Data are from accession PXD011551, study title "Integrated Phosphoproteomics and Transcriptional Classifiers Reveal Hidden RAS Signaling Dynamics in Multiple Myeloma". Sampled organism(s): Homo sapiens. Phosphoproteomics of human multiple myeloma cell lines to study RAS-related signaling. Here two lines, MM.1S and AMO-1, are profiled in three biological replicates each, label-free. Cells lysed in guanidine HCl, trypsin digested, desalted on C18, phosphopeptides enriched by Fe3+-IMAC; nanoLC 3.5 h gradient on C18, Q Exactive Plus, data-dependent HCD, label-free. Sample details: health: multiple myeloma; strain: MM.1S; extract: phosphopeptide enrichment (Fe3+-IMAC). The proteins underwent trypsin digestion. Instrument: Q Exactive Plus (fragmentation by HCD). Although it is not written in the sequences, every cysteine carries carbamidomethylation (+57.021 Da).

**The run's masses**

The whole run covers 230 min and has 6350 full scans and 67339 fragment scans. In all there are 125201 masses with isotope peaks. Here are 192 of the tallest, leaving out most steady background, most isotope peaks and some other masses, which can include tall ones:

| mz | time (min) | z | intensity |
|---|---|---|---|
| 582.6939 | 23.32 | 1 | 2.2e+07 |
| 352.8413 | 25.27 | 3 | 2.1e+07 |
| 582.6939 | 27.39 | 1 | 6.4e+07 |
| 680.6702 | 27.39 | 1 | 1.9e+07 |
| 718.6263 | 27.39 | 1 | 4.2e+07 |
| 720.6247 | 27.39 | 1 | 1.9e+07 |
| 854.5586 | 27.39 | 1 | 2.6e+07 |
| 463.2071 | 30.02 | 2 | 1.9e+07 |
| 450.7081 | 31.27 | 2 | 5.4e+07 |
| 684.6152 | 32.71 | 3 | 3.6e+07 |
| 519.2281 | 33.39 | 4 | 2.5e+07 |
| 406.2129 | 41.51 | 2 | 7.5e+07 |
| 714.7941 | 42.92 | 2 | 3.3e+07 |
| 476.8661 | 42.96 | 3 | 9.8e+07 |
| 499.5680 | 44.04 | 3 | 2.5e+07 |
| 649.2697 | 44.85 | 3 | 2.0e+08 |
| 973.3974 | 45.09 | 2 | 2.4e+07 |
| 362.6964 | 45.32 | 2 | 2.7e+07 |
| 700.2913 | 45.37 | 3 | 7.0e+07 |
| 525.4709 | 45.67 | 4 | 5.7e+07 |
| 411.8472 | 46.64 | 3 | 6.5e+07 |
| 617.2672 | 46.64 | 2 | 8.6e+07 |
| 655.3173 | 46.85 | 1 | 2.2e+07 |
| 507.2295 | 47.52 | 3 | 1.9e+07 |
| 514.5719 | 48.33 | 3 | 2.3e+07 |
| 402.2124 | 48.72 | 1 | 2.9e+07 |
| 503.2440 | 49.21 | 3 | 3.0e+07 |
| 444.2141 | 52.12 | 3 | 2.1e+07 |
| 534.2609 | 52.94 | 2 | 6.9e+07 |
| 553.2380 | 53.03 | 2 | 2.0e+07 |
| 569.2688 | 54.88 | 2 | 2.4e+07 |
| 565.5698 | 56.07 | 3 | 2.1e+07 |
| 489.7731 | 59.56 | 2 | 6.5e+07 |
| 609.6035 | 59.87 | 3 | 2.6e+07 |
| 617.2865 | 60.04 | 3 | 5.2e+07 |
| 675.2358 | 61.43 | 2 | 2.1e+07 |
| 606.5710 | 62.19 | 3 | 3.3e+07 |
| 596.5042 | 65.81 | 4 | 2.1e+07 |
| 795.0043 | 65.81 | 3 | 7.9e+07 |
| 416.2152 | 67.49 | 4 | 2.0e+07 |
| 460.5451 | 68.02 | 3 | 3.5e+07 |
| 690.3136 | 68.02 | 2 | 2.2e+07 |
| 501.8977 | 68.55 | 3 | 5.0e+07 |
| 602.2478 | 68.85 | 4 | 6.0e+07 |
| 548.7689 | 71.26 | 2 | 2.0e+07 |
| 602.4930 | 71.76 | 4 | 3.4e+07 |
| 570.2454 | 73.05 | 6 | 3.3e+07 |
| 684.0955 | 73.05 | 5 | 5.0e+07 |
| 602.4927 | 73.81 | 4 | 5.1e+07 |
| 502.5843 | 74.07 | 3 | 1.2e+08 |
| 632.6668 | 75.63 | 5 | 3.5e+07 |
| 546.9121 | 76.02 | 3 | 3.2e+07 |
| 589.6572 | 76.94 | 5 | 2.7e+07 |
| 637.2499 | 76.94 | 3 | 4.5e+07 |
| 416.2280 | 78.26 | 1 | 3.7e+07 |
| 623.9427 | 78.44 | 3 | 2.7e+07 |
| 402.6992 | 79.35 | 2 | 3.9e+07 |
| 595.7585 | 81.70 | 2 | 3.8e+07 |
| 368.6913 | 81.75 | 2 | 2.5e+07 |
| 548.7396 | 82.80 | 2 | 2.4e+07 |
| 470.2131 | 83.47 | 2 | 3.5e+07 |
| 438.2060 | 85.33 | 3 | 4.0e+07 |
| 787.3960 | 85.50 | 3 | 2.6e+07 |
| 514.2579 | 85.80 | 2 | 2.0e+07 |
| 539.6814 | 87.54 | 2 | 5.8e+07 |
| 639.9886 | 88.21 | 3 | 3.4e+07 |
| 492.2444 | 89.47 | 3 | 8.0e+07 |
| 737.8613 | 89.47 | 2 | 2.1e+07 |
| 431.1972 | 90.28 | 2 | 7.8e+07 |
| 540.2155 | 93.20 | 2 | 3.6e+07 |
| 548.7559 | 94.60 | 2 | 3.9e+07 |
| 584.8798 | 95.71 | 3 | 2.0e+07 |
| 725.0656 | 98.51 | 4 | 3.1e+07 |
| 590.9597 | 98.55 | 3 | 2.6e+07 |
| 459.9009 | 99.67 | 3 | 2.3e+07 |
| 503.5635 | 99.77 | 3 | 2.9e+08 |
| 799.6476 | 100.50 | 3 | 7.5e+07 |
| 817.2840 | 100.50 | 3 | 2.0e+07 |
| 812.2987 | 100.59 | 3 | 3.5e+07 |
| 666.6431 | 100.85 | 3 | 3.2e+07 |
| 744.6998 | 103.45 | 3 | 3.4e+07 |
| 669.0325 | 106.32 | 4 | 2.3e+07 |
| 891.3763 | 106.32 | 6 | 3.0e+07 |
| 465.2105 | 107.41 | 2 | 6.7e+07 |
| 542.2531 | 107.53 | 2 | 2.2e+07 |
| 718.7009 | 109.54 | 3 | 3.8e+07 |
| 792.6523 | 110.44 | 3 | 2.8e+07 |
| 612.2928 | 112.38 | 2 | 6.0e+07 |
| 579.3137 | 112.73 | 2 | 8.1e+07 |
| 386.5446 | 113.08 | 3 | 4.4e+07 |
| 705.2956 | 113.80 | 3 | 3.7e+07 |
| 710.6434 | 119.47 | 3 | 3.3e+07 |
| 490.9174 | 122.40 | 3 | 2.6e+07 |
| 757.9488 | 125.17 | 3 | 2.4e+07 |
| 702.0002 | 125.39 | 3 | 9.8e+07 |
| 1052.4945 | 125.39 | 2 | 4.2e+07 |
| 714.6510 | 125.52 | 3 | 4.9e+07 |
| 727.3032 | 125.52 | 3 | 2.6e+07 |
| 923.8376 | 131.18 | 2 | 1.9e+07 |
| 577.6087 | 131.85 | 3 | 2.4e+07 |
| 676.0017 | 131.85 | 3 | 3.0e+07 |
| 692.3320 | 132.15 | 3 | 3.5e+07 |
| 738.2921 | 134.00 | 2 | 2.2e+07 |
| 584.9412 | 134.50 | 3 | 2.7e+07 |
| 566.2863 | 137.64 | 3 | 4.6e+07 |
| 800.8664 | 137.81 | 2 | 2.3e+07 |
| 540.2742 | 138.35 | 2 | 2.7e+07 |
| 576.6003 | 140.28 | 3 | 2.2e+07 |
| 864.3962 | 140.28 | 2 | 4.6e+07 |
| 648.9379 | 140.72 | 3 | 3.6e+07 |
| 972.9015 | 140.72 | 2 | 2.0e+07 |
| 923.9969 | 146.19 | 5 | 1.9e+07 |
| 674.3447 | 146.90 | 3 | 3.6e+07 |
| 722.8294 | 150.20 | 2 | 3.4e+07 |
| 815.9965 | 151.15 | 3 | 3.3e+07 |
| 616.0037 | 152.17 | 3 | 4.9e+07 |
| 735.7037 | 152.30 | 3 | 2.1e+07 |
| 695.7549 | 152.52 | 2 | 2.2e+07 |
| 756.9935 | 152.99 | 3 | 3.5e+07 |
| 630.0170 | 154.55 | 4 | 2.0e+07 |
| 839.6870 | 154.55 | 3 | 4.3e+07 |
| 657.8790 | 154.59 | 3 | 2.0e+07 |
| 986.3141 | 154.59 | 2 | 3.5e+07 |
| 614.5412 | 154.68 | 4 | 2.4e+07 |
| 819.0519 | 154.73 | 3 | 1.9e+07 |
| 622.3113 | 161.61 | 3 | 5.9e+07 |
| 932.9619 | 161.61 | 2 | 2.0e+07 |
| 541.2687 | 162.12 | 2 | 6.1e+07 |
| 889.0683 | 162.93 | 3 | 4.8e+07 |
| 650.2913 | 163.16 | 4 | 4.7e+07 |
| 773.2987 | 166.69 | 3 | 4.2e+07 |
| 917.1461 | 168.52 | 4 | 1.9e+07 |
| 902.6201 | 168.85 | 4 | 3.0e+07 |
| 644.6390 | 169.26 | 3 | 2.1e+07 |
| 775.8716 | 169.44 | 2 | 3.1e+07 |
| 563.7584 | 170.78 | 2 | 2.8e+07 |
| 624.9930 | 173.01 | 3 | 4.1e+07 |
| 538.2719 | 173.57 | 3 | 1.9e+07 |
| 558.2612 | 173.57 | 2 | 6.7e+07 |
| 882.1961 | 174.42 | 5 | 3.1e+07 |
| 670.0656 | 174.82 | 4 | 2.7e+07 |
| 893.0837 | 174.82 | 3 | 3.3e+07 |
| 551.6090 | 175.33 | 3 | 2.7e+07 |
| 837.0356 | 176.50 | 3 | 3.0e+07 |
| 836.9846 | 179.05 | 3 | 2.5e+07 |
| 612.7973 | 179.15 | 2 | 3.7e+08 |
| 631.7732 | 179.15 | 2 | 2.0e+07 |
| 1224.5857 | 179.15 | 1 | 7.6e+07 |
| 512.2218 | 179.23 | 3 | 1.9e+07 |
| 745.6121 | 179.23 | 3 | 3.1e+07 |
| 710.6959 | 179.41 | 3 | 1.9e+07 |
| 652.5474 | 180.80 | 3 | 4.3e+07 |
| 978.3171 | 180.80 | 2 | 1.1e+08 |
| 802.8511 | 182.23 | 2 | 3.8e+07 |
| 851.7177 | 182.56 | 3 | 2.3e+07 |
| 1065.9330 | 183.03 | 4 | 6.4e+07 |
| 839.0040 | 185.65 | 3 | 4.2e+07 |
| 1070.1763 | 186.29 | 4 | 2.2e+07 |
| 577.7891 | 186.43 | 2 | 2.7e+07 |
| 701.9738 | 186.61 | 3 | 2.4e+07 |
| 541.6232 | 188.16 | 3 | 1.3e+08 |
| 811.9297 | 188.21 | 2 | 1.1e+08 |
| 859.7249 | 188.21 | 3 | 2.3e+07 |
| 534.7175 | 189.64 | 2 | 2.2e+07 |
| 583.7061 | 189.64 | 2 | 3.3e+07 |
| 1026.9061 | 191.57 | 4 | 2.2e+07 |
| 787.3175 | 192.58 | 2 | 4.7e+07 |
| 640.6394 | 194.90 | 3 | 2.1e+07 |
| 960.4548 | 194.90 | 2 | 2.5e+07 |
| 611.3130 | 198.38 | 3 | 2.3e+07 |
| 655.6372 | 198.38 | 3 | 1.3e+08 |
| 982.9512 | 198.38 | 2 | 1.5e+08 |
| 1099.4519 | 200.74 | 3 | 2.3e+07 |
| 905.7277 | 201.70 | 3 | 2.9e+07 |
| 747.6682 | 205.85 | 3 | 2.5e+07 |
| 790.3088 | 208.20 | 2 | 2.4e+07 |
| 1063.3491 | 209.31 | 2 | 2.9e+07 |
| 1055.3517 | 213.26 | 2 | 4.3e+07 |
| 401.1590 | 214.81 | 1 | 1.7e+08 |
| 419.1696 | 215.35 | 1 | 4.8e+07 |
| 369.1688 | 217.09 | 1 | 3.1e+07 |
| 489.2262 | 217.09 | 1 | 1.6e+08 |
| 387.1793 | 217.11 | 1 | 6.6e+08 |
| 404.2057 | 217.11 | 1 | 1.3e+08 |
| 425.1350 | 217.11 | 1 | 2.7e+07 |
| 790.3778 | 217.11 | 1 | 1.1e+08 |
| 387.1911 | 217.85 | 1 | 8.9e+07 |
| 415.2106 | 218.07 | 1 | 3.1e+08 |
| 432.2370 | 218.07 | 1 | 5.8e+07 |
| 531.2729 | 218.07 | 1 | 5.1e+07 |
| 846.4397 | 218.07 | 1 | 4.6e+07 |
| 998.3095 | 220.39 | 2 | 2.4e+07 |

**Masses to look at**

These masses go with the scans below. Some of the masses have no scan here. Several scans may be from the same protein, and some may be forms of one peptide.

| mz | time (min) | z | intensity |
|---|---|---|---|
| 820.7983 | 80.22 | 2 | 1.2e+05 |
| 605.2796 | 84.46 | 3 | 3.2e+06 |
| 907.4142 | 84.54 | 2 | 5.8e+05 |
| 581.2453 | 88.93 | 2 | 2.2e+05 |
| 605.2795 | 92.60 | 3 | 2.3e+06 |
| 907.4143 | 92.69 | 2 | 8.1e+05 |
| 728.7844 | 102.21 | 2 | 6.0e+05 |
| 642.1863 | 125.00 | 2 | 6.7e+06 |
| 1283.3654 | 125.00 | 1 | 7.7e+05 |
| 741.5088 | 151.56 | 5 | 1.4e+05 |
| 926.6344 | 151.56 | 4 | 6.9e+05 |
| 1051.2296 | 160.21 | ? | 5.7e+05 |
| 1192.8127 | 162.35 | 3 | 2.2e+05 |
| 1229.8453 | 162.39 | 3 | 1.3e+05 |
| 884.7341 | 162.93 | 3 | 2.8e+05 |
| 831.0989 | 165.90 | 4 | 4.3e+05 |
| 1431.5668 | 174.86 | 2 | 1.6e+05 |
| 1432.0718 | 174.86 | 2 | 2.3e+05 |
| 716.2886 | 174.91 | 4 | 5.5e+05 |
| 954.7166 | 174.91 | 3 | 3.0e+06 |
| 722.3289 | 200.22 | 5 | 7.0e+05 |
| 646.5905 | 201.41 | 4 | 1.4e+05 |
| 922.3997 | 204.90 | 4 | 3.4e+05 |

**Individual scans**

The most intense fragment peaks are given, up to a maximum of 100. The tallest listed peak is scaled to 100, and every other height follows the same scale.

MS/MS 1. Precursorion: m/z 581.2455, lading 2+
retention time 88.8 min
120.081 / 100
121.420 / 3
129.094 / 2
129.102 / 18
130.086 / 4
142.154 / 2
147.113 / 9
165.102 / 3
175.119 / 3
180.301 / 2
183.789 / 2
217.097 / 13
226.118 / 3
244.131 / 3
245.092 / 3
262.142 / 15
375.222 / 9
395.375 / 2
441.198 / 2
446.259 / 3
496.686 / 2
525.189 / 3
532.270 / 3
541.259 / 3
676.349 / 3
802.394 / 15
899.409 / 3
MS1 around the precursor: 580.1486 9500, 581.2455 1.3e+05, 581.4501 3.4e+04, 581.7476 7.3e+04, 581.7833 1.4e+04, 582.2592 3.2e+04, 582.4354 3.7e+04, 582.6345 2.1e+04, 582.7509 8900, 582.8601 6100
Top hit: FNGS(ph)TEALDK - 98%
Peak annotations: y1+ (147.11), y2+ (262.14), y3+ (375.22), y4+ (446.26), y6+ (676.35), y1-H2O+ (129.10), y1-NH3+ (130.09), y2-H2O+ (244.13), y8-H3PO4+ (802.39), b2-NH3+ (245.09), F immonium (120.08)

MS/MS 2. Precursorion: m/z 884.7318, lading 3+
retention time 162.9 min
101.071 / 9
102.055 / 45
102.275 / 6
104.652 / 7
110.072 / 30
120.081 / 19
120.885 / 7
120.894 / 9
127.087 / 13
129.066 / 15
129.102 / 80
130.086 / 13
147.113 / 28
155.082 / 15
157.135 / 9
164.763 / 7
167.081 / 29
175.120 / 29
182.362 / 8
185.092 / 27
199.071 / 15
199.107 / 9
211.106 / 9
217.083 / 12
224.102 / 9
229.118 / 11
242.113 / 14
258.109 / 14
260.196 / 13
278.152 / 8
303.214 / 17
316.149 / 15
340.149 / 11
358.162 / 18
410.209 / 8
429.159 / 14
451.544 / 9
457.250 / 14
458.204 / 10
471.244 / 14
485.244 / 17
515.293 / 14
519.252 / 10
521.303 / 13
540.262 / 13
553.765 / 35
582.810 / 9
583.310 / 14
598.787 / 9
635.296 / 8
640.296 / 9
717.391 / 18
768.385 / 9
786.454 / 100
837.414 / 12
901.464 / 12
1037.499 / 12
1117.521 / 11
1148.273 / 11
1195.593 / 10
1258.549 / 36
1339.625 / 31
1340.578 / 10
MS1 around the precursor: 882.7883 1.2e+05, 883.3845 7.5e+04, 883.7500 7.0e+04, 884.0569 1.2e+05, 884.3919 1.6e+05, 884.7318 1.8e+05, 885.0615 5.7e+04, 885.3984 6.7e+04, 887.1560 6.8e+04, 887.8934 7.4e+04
Top hit: AGEARPGPTAESASGPSEDPS(ph)VNFLK as its M+1 isotope - 90%
Peak annotations: y1+ (147.11), y2+ (260.20), y4+ (521.30), b2+ (129.07), b3+ (258.11), b5+ (485.24), b9+ (837.41), b11+ (1037.50), b11++ (519.25), b15+ (1339.63), y1-H2O+ (129.10), y1-NH3+ (130.09), y7-H3PO4+ (786.45), y8-H3PO4+ (901.46), b9-H2O++ (410.21), b12-H2O++ (553.77), a2+ (101.07), a5+ (457.25), internal SGP-H2O (224.10), internal SGP (242.11), internal PSED (429.16), E immonium (102.06), F immonium (120.08)

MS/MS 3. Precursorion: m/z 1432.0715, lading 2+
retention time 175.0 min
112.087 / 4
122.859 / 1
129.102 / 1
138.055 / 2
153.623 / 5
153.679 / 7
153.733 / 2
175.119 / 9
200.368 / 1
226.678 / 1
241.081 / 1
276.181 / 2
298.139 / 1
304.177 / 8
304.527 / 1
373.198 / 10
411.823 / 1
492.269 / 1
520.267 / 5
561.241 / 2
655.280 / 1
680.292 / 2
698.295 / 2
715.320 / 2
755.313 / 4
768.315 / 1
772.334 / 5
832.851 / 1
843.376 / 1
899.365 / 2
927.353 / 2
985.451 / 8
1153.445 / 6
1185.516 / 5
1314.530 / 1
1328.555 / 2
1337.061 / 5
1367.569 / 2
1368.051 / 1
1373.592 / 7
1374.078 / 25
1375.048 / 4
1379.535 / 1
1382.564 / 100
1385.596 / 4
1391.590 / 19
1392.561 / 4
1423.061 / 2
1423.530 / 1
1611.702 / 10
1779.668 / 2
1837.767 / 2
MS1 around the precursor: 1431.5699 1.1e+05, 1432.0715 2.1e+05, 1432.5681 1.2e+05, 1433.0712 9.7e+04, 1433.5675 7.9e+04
Top hit: RFS(ph)FCCSPEPEAEAEAAAGPGPCER as its M+1 isotope - 85%; or RFSFCCS(ph)PEPEAEAEAAAGPGPCER as its M+1 isotope - 10%
Peak annotations under the best match: y1+ (175.12), y4+ (561.24), y6+ (715.32), y7+ (772.33), y8+ (843.38), y10+ (985.45), y12+ (1185.52), y14+ (1385.60), y16+ (1611.70), y18+ (1837.77), b2+ (304.18), y6-NH3+ (698.30), y7-NH3+ (755.31), b3-H3PO4+ (373.20), b4-H3PO4+ (520.27), b5-H3PO4+ (680.29), b7-H3PO4+ (927.35), b9-H3PO4+ (1153.45), b11-H3PO4+ (1379.54), a2+ (276.18), precursor-H3PO4++ (1382.56), precursor-NH3++ (1423.06), internal PEA (298.14), R-NH3 immonium (112.09)

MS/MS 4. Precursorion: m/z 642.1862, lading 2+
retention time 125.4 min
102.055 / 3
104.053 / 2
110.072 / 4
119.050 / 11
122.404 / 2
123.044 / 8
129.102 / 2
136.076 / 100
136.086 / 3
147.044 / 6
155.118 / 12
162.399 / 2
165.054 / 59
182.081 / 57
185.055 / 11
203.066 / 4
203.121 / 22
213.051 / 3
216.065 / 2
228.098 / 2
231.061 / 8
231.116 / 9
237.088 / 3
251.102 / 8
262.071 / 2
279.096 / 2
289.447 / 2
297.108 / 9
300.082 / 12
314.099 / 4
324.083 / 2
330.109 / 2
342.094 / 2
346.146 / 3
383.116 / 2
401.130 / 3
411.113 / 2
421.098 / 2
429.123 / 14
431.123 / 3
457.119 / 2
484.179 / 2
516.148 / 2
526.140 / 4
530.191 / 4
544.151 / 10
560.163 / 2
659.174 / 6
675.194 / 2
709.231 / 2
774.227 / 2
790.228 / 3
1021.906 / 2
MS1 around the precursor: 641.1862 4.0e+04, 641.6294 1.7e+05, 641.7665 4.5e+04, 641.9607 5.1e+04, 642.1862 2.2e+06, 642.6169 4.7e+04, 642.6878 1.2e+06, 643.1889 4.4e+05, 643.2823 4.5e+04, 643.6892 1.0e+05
Top hit: VMDS(ph)DEDDDY - 98%
Peak annotations: y1+ (182.08), y2+ (297.11), b2+ (231.12), b3+ (346.15), y2-H2O+ (279.10), b5-H3PO4+ (530.19), a2+ (203.12), internal DD-CO (203.07), internal DD (231.06), E immonium (102.06), M immonium (104.05), Y immonium (136.08)

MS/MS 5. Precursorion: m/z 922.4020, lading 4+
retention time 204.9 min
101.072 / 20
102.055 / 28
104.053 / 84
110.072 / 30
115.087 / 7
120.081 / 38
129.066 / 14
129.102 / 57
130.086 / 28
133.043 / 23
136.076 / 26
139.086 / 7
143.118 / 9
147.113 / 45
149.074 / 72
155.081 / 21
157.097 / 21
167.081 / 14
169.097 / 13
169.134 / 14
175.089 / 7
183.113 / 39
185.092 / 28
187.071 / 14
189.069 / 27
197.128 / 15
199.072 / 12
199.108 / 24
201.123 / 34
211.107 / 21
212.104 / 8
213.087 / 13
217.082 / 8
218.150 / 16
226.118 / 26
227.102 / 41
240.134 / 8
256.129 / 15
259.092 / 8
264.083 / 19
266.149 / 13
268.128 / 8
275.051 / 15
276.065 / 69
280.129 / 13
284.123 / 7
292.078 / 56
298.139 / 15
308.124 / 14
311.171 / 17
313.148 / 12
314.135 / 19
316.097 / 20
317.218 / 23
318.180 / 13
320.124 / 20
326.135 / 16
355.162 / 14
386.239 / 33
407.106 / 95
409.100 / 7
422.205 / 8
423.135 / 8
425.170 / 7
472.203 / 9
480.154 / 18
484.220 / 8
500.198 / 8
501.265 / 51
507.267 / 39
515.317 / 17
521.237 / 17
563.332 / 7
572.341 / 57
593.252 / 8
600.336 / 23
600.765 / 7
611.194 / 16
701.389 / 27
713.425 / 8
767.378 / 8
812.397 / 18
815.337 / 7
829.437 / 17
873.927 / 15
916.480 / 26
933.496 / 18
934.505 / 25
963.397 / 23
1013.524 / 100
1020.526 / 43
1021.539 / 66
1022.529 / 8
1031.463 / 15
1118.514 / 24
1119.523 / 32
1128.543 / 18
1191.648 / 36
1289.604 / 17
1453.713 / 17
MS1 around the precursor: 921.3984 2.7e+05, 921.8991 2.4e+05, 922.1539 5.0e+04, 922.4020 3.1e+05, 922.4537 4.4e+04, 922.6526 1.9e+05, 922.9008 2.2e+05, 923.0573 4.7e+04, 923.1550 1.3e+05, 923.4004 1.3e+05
Top hit: EVDPSTGELQS(ph)LQMPES(ph)EGPSSLDPSQEGPTGLK - 20%; or EVDPSTGELQS(ph)LQMPESEGPSS(ph)LDPSQEGPTGLK - 15%; or EVDPSTGELQS(ph)LQMPESEGPS(ph)SLDPSQEGPTGLK - 10%; or EVDPS(ph)TGELQS(ph)LQMPESEGPSSLDPSQEGPTGLK - 5%; or something else - 50%
Peak annotations under the best match: y1+ (147.11), y3+ (317.22), y5+ (515.32), y6+ (572.34), y7+ (701.39), y8+ (829.44), y9+ (916.48), y10+ (1013.52), y10++ (507.27), y11+ (1128.54), b8+ (815.34), y1-H2O+ (129.10), y1-NH3+ (130.09), b2-H2O+ (211.11), b3-H2O+ (326.14), a1+ (102.06), a2+ (201.12), internal GPT (256.13), internal EGP (284.12), internal PSQ (313.15), internal PSTGE (472.20), Q immonium (101.07), M immonium (104.05)

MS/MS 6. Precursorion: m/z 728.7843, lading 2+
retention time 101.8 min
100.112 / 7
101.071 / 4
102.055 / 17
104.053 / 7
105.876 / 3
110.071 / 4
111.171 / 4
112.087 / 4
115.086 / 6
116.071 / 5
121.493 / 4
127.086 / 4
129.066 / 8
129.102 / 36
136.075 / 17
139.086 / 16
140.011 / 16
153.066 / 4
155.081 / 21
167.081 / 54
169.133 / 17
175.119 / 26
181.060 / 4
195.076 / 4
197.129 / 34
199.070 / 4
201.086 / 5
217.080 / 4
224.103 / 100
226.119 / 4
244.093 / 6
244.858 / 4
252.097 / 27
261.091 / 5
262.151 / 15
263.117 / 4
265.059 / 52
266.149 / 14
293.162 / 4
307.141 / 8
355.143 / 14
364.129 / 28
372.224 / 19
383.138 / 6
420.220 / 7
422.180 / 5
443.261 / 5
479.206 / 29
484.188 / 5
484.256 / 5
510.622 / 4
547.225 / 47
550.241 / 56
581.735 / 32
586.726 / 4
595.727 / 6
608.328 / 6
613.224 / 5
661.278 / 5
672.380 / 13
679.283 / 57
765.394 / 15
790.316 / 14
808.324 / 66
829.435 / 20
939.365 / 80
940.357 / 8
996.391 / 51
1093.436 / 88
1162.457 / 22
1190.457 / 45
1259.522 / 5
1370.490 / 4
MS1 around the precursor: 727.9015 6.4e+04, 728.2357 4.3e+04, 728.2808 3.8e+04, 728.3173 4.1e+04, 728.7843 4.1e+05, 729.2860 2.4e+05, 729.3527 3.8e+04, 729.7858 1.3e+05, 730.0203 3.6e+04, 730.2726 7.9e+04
Top hit: VPS(ph)PGMEEAGCSR - 99%
Peak annotations: y1+ (175.12), y2+ (262.15), y3+ (422.18), y4+ (479.21), y5+ (550.24), y6+ (679.28), y7+ (808.32), y8+ (939.37), y9+ (996.39), y10+ (1093.44), y10++ (547.23), b2+ (197.13), b3+ (364.13), y6-H2O+ (661.28), y7-H2O+ (790.32), y11-H3PO4+ (1162.46), y11-H3PO4++ (581.74), y12-H3PO4+ (1259.52), b3-H3PO4+ (266.15), b5-H3PO4+ (420.22), a2+ (169.13), internal AG-CO (101.07), internal PG-CO (127.09), internal AG (129.07), internal PG (155.08), internal EA (201.09), internal ME (261.09), internal PS(ph) (265.06), E immonium (102.06), M immonium (104.05), R-NH3 immonium (112.09)

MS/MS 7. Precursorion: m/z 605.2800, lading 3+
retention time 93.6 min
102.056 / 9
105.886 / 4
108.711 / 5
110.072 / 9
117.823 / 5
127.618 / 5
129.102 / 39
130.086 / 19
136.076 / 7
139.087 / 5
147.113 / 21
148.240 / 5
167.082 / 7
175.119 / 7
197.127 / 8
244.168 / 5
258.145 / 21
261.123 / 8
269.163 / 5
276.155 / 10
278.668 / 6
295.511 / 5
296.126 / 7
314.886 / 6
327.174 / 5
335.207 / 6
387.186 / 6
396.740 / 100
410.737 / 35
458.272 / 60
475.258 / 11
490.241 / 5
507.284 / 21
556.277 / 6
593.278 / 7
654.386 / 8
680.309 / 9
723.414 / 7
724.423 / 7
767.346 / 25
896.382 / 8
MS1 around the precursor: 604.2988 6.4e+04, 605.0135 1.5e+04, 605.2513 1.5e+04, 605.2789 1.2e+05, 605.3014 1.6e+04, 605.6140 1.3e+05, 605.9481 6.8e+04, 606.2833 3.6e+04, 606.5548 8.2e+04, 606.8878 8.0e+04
Top hit: SRLTPVS(ph)PESSSTEEK - 99%
Peak annotations: y1+ (147.11), y2+ (276.16), y5+ (593.28), y6+ (680.31), y7+ (767.35), y8+ (896.38), b4+ (458.27), b6+ (654.39), y1-H2O+ (129.10), y1-NH3+ (130.09), y2-H2O+ (258.15), y3-H2O+ (387.19), b5-H2O++ (269.16), b7-H3PO4+ (723.41), b8-H3PO4++ (410.74), b9-H3PO4++ (475.26), internal PV (197.13), E immonium (102.06)

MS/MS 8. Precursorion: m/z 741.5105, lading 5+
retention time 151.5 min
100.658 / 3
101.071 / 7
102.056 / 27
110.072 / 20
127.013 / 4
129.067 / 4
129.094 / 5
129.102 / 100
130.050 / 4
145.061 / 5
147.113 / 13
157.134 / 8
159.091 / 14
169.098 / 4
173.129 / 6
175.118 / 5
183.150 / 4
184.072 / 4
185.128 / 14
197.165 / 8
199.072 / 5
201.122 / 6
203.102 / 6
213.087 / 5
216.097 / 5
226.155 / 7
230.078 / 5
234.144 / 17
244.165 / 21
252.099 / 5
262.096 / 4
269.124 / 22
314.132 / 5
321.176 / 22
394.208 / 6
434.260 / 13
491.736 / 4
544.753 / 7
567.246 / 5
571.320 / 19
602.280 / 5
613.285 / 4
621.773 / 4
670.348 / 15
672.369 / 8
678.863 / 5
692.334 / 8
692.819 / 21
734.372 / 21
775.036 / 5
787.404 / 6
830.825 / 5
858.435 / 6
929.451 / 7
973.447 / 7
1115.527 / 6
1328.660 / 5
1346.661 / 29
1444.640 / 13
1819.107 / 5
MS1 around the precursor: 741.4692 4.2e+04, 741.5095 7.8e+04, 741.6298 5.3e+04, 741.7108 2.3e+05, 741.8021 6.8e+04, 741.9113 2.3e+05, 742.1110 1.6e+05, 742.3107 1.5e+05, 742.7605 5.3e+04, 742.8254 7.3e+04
Top hit: KIALESEGRPEEQM(ox)ESDNCS(ph)GGDDDWTHLSSK - 85%; or KIALESEGRPEEQM(ox)ES(ph)DNCSGGDDDWTHLSSK - 5%
Peak annotations under the best match: y1+ (147.11), y2+ (234.14), y3+ (321.18), y4+ (434.26), y5+ (571.32), y6+ (672.37), y9++ (544.75), b12++ (670.35), b13++ (734.37), b17++ (973.45), y1-H2O+ (129.10), y11-H2O++ (621.77), internal GGD (230.08), Q immonium (101.07), E immonium (102.06), H immonium (110.07), W immonium (159.09)

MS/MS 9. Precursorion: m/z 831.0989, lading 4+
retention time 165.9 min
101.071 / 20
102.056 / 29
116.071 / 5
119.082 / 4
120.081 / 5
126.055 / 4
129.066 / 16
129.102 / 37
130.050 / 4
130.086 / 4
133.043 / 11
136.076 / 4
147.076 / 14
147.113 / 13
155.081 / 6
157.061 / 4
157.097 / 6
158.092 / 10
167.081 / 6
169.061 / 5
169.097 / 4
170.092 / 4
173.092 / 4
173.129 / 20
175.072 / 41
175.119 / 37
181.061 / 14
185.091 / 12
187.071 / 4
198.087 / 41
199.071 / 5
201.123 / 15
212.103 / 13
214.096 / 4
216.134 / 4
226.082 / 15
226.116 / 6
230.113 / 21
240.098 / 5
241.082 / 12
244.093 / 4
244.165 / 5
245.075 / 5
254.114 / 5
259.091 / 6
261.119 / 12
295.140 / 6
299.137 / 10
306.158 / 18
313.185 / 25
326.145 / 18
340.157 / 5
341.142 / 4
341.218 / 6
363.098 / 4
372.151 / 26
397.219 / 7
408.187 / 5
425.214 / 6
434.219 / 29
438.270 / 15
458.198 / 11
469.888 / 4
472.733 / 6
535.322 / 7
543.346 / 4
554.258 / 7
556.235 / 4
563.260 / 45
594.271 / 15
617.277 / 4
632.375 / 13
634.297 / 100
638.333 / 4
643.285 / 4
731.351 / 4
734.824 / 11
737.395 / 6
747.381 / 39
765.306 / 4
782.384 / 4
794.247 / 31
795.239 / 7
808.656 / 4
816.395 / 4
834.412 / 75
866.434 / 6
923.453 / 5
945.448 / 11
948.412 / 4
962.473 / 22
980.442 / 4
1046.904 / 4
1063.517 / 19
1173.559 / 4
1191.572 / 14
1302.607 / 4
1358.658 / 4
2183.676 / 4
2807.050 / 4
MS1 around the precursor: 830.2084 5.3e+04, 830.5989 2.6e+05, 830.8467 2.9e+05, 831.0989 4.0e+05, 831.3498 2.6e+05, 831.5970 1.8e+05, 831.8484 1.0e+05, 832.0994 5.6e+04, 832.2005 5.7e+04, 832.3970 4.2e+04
Top hit: SSSQPSSCCS(ph)DPSKPGGNVEGATQSLAEQMR as its M+2 isotope - 25%; or SSSQPSSCCSDPS(ph)KPGGNVEGATQSLAEQMR as its M+2 isotope - 20%; or SSSQPSS(ph)CCSDPSKPGGNVEGATQSLAEQMR as its M+2 isotope - 15%; or SSSQPS(ph)SCCSDPSKPGGNVEGATQSLAEQMR as its M+2 isotope - 15%; or something else - 25%
Peak annotations under the best match: y1+ (175.12), y2+ (306.16), y3+ (434.22), y4+ (563.26), y5+ (634.30), y6+ (747.38), y7+ (834.41), y8+ (962.47), y9+ (1063.52), y11+ (1191.57), b2+ (175.07), y1-NH3+ (158.09), y5-NH3+ (617.28), y7-H2O+ (816.40), y8-NH3+ (945.45), y8-H2O++ (472.73), y11-H2O+ (1173.56), y12-H2O+ (1302.61), b2-H2O+ (157.06), b3-H2O+ (244.09), b4-H2O+ (372.15), b6-H2O+ (556.24), a2+ (147.08), internal GA (129.07), internal PG (155.08), internal PS-CO (157.10), internal PS-H2O (167.08), internal EG-H2O (169.06), internal AT (173.09), internal SL-CO (173.13), internal PS (185.09), internal EG (187.07), internal SL (201.12), internal PGG (212.10), internal SK (216.13), internal QP (226.12), internal TQ (230.11), internal PSK (313.19), internal PGGN (326.15), internal PGGNV (425.21), internal PGGNVE (554.26), Q immonium (101.07), E immonium (102.06), C(cam) immonium (133.04)

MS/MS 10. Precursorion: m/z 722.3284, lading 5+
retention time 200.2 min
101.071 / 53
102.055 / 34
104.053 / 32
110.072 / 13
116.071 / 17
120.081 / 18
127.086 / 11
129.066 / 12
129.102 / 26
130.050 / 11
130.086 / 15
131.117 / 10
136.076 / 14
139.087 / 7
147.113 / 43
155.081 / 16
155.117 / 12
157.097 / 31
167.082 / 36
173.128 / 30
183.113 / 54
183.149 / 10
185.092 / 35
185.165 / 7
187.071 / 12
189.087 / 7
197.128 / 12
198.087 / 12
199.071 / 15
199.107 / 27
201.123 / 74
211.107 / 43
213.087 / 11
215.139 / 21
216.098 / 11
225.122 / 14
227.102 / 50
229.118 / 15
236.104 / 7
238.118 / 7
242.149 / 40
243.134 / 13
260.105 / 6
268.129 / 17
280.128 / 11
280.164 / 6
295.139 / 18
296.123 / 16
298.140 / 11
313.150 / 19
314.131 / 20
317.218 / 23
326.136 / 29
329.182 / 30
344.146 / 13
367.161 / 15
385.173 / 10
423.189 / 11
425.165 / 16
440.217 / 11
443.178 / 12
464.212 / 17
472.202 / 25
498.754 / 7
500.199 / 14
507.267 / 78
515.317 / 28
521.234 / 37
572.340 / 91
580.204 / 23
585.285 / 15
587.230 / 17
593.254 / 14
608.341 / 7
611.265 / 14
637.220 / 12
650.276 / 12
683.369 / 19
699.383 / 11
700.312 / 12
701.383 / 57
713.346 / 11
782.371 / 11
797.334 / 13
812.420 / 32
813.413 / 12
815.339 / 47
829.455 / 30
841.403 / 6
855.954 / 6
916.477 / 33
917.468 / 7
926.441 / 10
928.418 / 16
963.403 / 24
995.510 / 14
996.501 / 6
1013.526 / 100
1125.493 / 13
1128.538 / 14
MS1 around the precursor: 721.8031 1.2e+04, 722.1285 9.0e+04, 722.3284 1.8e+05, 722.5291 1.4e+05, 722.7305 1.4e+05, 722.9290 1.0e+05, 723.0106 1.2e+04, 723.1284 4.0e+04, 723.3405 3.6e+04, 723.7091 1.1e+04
Top hit: EVDPSTGELQS(ph)LQMPESEGPSSLDPSQEGPTGLK as its M+1 isotope - 50%; or EVDPSTGELQSLQMPES(ph)EGPSSLDPSQEGPTGLK as its M+1 isotope - 20%; or EVDPSTGELQSLQMPESEGPSS(ph)LDPSQEGPTGLK as its M+1 isotope - 10%; or EVDPSTGELQSLQMPESEGPS(ph)SLDPSQEGPTGLK as its M+1 isotope - 10%
Peak annotations under the best match: y1+ (147.11), y3+ (317.22), y5+ (515.32), y6+ (572.34), y7+ (701.38), y9+ (916.48), y10+ (1013.53), y10++ (507.27), b2+ (229.12), b3+ (344.15), b8+ (815.34), b9+ (928.42), y1-H2O+ (129.10), y1-NH3+ (130.09), y7-H2O+ (683.37), y8-NH3+ (812.42), y10-H2O+ (995.51), y10-NH3+ (996.50), y10-NH3++ (498.75), y17-NH3++ (841.40), b2-H2O+ (211.11), b3-H2O+ (326.14), b4-H2O+ (423.19), b6-H2O+ (611.27), b8-H2O+ (797.33), a1+ (102.06), a2+ (201.12), internal GP-CO (127.09), internal GP (155.08), internal PS-CO (157.10), internal PS-H2O (167.08), internal PS (185.09), internal GE (187.07), internal ST (189.09), internal SQ-H2O (198.09), internal PT (199.11), internal DP (213.09), internal EL-CO (215.14), internal SQ (216.10), internal EL-H2O (225.12), internal PE (227.10), internal LQ (242.15), internal EL (243.13), internal QM (260.11), internal PSQ-H2O (295.14), internal PSQ (313.15), internal EGPT (385.17), internal PESE (443.18), internal PSTGE (472.20), internal PESEG (500.20), internal PSTGEL (585.29), Q immonium (101.07), M immonium (104.05)

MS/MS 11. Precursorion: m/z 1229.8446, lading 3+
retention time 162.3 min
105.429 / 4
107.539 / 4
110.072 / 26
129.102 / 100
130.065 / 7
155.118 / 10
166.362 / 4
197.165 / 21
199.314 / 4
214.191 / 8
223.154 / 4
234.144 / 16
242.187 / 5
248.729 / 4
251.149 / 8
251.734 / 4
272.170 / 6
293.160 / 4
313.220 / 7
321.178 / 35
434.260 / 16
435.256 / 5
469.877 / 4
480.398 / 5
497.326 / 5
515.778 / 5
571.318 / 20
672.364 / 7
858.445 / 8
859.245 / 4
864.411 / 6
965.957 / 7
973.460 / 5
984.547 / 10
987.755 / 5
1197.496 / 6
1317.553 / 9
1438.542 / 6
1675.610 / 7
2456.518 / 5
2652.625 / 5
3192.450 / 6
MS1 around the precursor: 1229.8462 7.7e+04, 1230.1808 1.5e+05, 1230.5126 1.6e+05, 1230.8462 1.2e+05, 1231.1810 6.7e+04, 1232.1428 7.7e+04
Top hit: KIALESEGRPEEQMESDNCS(ph)GGDDDWTHLSSK - 50%; or KIALESEGRPEEQMES(ph)DNCSGGDDDWTHLSSK - 40%
Peak annotations under the best match: y2+ (234.14), y3+ (321.18), y4+ (434.26), y5+ (571.32), y6+ (672.36), y7+ (858.45), y8+ (973.46), y12+ (1317.55), b2+ (242.19), b3+ (313.22), b9+ (984.55), b15++ (864.41), y1-H2O+ (129.10), a2+ (214.19), internal HL-CO (223.15), internal HL (251.15), H immonium (110.07)

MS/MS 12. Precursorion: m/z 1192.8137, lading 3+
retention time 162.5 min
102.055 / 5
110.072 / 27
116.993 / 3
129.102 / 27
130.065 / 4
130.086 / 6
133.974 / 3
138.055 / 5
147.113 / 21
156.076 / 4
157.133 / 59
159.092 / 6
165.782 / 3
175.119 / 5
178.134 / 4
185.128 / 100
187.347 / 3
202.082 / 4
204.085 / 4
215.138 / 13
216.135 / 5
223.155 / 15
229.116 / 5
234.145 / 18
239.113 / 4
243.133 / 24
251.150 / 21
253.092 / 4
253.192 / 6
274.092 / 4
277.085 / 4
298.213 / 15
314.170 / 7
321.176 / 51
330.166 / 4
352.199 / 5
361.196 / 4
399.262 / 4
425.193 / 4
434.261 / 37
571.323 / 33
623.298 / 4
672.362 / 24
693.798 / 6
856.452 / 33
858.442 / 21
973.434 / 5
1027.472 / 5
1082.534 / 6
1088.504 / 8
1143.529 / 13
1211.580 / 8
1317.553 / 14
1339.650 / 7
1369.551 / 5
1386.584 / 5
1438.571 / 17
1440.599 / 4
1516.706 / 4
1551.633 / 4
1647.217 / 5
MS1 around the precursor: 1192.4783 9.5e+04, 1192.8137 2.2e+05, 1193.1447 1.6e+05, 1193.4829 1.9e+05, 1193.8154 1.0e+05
Top hit: IALESEGRPEEQM(ox)ESDNCS(ph)GGDDDWTHLSSK as its M+1 isotope - 95%
Peak annotations: y1+ (147.11), y2+ (234.15), y3+ (321.18), y4+ (434.26), y5+ (571.32), y6+ (672.36), y7+ (858.44), y9+ (1088.50), y12+ (1317.55), b2+ (185.13), b3+ (298.21), b8+ (856.45), b10+ (1082.53), b11+ (1211.58), b12+ (1339.65), y1-H2O+ (129.10), y1-NH3+ (130.09), y2-H2O+ (216.14), y13-H3PO4+ (1386.58), y13-H3PO4++ (693.80), a2+ (157.13), internal LE-CO (215.14), internal HL-CO (223.16), internal TH (239.11), internal LE (243.13), internal HL (251.15), internal M(ox)E (277.09), internal ALE (314.17), internal LES (330.17), internal THL (352.20), internal WTH (425.19), E immonium (102.06), H immonium (110.07), W immonium (159.09)

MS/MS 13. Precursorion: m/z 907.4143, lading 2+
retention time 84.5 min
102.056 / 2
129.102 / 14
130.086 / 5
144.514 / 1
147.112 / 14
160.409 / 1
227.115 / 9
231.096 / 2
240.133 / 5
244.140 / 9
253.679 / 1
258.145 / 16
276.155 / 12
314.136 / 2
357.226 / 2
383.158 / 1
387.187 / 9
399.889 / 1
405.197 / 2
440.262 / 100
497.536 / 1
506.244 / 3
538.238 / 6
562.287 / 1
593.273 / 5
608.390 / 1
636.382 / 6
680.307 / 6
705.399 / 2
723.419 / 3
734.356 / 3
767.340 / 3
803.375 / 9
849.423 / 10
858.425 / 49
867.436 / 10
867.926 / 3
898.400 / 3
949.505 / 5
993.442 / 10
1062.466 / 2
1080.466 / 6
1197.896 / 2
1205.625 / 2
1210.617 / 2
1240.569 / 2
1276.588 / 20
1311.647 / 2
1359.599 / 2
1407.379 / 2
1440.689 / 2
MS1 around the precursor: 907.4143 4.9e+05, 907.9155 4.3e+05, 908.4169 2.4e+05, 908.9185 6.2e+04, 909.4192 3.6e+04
Same neutral mass as scan 7, in a different charge state, but 9 min earlier. A modification may sit on another residue here, which would move the fragments between the two sites. The peaks in common include that scan's y1+, y2+, y5+, y6+ and y7+.
Top hit: SRLT(ph)PVSPESSSTEEK - 99%
Peak annotations: y1+ (147.11), y2+ (276.16), y3+ (405.20), y4+ (506.24), y5+ (593.27), y6+ (680.31), y7+ (767.34), y9+ (993.44), y10+ (1080.47), y12+ (1276.59), b2+ (244.14), b3+ (357.23), b4+ (538.24), b6+ (734.36), y1-H2O+ (129.10), y1-NH3+ (130.09), y2-H2O+ (258.15), y3-H2O+ (387.19), y10-H2O+ (1062.47), b2-NH3+ (227.12), b4-H3PO4+ (440.26), b6-H3PO4+ (636.38), b7-H3PO4+ (723.42), b7-H2O+ (803.38), b9-H3PO4+ (949.51), b11-H3PO4++ (562.29), b13-H3PO4+ (1311.65), b14-H3PO4+ (1440.69), precursor-H3PO4++ (858.43), precursor-H2O++ (898.40), internal TE (231.10), internal SPE (314.14), E immonium (102.06)

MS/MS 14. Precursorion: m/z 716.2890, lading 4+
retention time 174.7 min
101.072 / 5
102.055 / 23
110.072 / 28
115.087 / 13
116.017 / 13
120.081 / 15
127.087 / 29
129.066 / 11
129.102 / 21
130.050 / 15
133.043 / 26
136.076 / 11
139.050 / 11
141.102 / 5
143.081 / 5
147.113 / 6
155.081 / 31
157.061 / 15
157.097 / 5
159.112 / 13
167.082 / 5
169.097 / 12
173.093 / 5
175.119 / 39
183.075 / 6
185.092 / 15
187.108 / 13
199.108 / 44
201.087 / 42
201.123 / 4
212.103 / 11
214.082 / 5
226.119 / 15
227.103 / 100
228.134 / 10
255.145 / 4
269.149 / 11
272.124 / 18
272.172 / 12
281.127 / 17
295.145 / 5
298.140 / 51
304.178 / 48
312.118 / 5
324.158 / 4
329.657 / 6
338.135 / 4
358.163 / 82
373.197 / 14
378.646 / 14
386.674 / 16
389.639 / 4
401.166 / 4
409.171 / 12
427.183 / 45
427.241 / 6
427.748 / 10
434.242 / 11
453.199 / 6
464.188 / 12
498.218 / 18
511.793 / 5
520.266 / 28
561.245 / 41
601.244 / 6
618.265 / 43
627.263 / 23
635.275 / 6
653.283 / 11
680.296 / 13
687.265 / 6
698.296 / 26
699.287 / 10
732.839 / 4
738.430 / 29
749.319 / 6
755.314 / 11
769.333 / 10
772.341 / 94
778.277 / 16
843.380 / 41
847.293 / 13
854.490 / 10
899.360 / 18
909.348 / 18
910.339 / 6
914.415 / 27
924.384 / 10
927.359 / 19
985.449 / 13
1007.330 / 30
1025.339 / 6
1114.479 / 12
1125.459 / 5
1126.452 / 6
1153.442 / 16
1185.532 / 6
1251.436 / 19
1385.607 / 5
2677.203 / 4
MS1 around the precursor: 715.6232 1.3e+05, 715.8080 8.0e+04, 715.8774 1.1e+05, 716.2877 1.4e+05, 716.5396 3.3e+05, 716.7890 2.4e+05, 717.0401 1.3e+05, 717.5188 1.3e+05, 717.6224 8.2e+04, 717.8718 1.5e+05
Top hit: RFS(ph)FCCSPEPEAEAEAAAGPGPCER - 99%
Peak annotations: y1+ (175.12), y3+ (464.19), y4+ (561.25), y4++ (281.13), y5+ (618.27), y6++ (358.16), y7+ (772.34), y7++ (386.67), y8+ (843.38), y9+ (914.42), y10+ (985.45), y11+ (1114.48), y12+ (1185.53), y14+ (1385.61), b2+ (304.18), b5+ (778.28), b5++ (389.64), b7+ (1025.34), b9+ (1251.44), y4-H2O++ (272.12), y5-NH3+ (601.24), y6-NH3+ (698.30), y7-NH3+ (755.31), y15-NH3++ (749.32), b3-H3PO4+ (373.20), b4-H3PO4+ (520.27), b5-H3PO4+ (680.30), b7-H3PO4+ (927.36), b7-H2O+ (1007.33), b9-H3PO4+ (1153.44), internal AG-CO (101.07), internal AA-CO (115.09), internal GP-CO (127.09), internal AG (129.07), internal AA (143.08), internal GP (155.08), internal SP-CO (157.10), internal SP-H2O (167.08), internal EA-CO (173.09), internal EA-H2O (183.08), internal SP (185.09), internal PE-CO (199.11), internal EA (201.09), internal GPG (212.10), internal AGP (226.12), internal PE (227.10), internal PEA (298.14), internal PEP (324.16), internal EAEA (401.17), internal EPEA (427.18), internal PEPE (453.20), internal PEAEA (498.22), internal PEAEAE (627.26), internal PEPEAE (653.28), E immonium (102.06), F immonium (120.08), C(cam) immonium (133.04)

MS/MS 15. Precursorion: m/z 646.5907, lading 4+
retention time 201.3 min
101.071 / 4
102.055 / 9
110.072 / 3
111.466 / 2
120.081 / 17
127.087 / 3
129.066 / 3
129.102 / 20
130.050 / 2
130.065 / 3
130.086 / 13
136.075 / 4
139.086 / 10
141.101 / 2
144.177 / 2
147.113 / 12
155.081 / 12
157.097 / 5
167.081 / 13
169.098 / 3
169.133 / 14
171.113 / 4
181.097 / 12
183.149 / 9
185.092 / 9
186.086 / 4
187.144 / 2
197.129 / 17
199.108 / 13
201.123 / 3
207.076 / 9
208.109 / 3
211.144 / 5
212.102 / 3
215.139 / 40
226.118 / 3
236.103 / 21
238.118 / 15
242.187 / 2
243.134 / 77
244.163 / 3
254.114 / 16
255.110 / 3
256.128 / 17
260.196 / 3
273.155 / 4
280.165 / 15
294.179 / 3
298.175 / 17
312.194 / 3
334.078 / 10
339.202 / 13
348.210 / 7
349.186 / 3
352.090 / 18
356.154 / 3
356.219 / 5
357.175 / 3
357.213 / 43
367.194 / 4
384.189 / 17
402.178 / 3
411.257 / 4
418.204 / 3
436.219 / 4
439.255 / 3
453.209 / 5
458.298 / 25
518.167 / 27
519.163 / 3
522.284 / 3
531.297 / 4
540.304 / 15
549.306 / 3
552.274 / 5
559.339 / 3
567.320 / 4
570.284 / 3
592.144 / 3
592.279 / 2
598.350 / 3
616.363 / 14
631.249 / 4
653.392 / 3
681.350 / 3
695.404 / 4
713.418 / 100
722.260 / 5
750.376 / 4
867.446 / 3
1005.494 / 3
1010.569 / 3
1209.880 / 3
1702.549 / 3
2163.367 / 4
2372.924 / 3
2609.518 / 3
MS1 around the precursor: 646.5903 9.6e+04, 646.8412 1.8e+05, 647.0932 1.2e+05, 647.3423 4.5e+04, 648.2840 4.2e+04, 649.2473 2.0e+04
Top hit: IEIPVTPTGQSVPSS(ph)PSIPGTPTLK - 60%; or IEIPVTPTGQS(ph)VPSSPSIPGTPTLK - 15%; or IEIPVTPTGQSVPS(ph)SPSIPGTPTLK - 10%
Peak annotations under the best match: y1+ (147.11), y2+ (260.20), y4+ (458.30), y5+ (559.34), y6+ (616.36), y7+ (713.42), y7++ (357.21), y10+ (1010.57), y13++ (681.35), b2+ (243.13), b3+ (356.22), b6+ (653.39), y1-H2O+ (129.10), y1-NH3+ (130.09), y2-H2O+ (242.19), y6-H2O+ (598.35), y7-H2O+ (695.40), y7-H2O++ (348.21), y11-H3PO4++ (540.30), a2+ (215.14), internal PG-CO (127.09), internal PG (155.08), internal PS-CO (157.10), internal PS-H2O (167.08), internal PV-CO (169.13), internal TP-CO (171.11), internal TP-H2O (181.10), internal IP-CO (183.15), internal PS (185.09), internal GQ (186.09), internal PV (197.13), internal TP (199.11), internal VT (201.12), internal IP (211.14), internal PTG-H2O (238.12), internal PTG (256.13), internal PVT-H2O (280.17), internal PTL-H2O (294.18), internal PVT (298.18), internal PTL (312.19), internal PSS(ph)-H2O (334.08), internal PSS(ph) (352.09), internal TPTG (357.18), internal PTGQ (384.19), internal IPVT (411.26), internal EIPV (439.26), internal PTGQSV (570.28), Q immonium (101.07), E immonium (102.06)

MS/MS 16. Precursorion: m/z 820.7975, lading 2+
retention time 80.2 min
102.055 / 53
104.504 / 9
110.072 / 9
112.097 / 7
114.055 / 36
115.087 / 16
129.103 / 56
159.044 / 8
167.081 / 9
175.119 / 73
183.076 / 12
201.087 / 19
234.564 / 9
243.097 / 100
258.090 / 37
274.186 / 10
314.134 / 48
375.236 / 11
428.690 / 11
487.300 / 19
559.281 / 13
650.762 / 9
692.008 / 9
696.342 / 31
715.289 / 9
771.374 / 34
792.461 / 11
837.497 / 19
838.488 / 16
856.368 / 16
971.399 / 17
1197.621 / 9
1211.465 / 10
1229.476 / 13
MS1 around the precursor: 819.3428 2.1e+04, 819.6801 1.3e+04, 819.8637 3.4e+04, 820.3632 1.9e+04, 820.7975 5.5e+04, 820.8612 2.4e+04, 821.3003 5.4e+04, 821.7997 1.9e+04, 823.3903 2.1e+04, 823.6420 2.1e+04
Top hit: (ac)-AEAEEDCHS(ph)DTVR - 95%
Peak annotations: y1+ (175.12), y2+ (274.19), y3+ (375.24), b1+ (114.06), b2+ (243.10), b3+ (314.13), y5-H3PO4+ (559.28), y6-H3PO4+ (696.34), y7-H3PO4+ (856.37), y7-H3PO4++ (428.69), y8-H3PO4+ (971.40), y10-H3PO4+ (1229.48), y11-H3PO4++ (650.76), y12-H3PO4++ (715.29), internal EA-H2O (183.08), internal EA (201.09), E immonium (102.06), H immonium (110.07)

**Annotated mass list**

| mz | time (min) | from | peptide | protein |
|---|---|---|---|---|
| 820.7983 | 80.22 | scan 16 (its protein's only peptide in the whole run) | (ac)-AEAEEDCHS(ph)DTVR | FBXO9 (rests on one peptide) |
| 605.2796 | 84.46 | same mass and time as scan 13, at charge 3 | SRLT(ph)PVSPESSSTEEK | SQSTM1 |
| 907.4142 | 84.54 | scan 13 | SRLT(ph)PVSPESSSTEEK | SQSTM1 |
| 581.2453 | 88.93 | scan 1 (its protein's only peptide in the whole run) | FNGS(ph)TEALDK | PPP1R9B (rests on one peptide) |
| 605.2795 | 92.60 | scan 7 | SRLTPVS(ph)PESSSTEEK | SQSTM1 |
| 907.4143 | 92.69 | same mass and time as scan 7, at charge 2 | SRLTPVS(ph)PESSSTEEK | SQSTM1 |
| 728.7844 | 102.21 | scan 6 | VPS(ph)PGMEEAGCSR | UIMC1 |
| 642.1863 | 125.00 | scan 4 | VMDS(ph)DEDDDY | PDCD5 |
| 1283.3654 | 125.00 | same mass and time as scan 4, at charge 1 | VMDS(ph)DEDDDY | PDCD5 |
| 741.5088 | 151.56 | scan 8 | KIALESEGRPEEQM(ox)ESDNCS(ph)GGDDDWTHLSSK (site uncertain) | SQSTM1 |
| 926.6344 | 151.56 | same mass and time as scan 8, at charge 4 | KIALESEGRPEEQM(ox)ESDNCS(ph)GGDDDWTHLSSK (site uncertain) | SQSTM1 |
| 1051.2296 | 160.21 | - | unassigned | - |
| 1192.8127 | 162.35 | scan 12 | IALESEGRPEEQM(ox)ESDNCS(ph)GGDDDWTHLSSK as its M+1 isotope | SQSTM1 |
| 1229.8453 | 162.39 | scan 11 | KIALESEGRPEEQMESDNCS(ph)GGDDDWTHLSSK (site uncertain) | SQSTM1 |
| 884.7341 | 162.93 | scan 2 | AGEARPGPTAESASGPSEDPS(ph)VNFLK as its M+1 isotope | SQSTM1 |
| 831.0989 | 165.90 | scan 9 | SSSQPSSCCS(ph)DPSKPGGNVEGATQSLAEQMR as its M+2 isotope (only a guess) | SQSTM1, if the peptide is right |
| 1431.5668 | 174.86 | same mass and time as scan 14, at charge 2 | RFS(ph)FCCSPEPEAEAEAAAGPGPCER | SQSTM1 |
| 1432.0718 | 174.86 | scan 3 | RFS(ph)FCCSPEPEAEAEAAAGPGPCER as its M+1 isotope (site uncertain) | SQSTM1 |
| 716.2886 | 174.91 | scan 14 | RFS(ph)FCCSPEPEAEAEAAAGPGPCER | SQSTM1 |
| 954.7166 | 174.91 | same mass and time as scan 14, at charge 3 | RFS(ph)FCCSPEPEAEAEAAAGPGPCER | SQSTM1 |
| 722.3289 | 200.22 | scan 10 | EVDPSTGELQS(ph)LQMPESEGPSSLDPSQEGPTGLK as its M+1 isotope (site uncertain) | SQSTM1 |
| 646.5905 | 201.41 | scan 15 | IEIPVTPTGQSVPSS(ph)PSIPGTPTLK (site uncertain) | PCIF1 |
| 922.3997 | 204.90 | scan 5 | EVDPSTGELQS(ph)LQMPES(ph)EGPSSLDPSQEGPTGLK (only a guess) | SQSTM1, if the peptide is right |

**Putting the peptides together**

- Scans 2, 3, 7, 8, 10, 11, 12, 13 and 14: 6 peptides of Sequestosome-1 (SQSTM1, Q13501). These scans cover residues 22-46, 213-238, 266-281 and 313-378 of its 440 residues. Scans 5 and 9 may belong here too.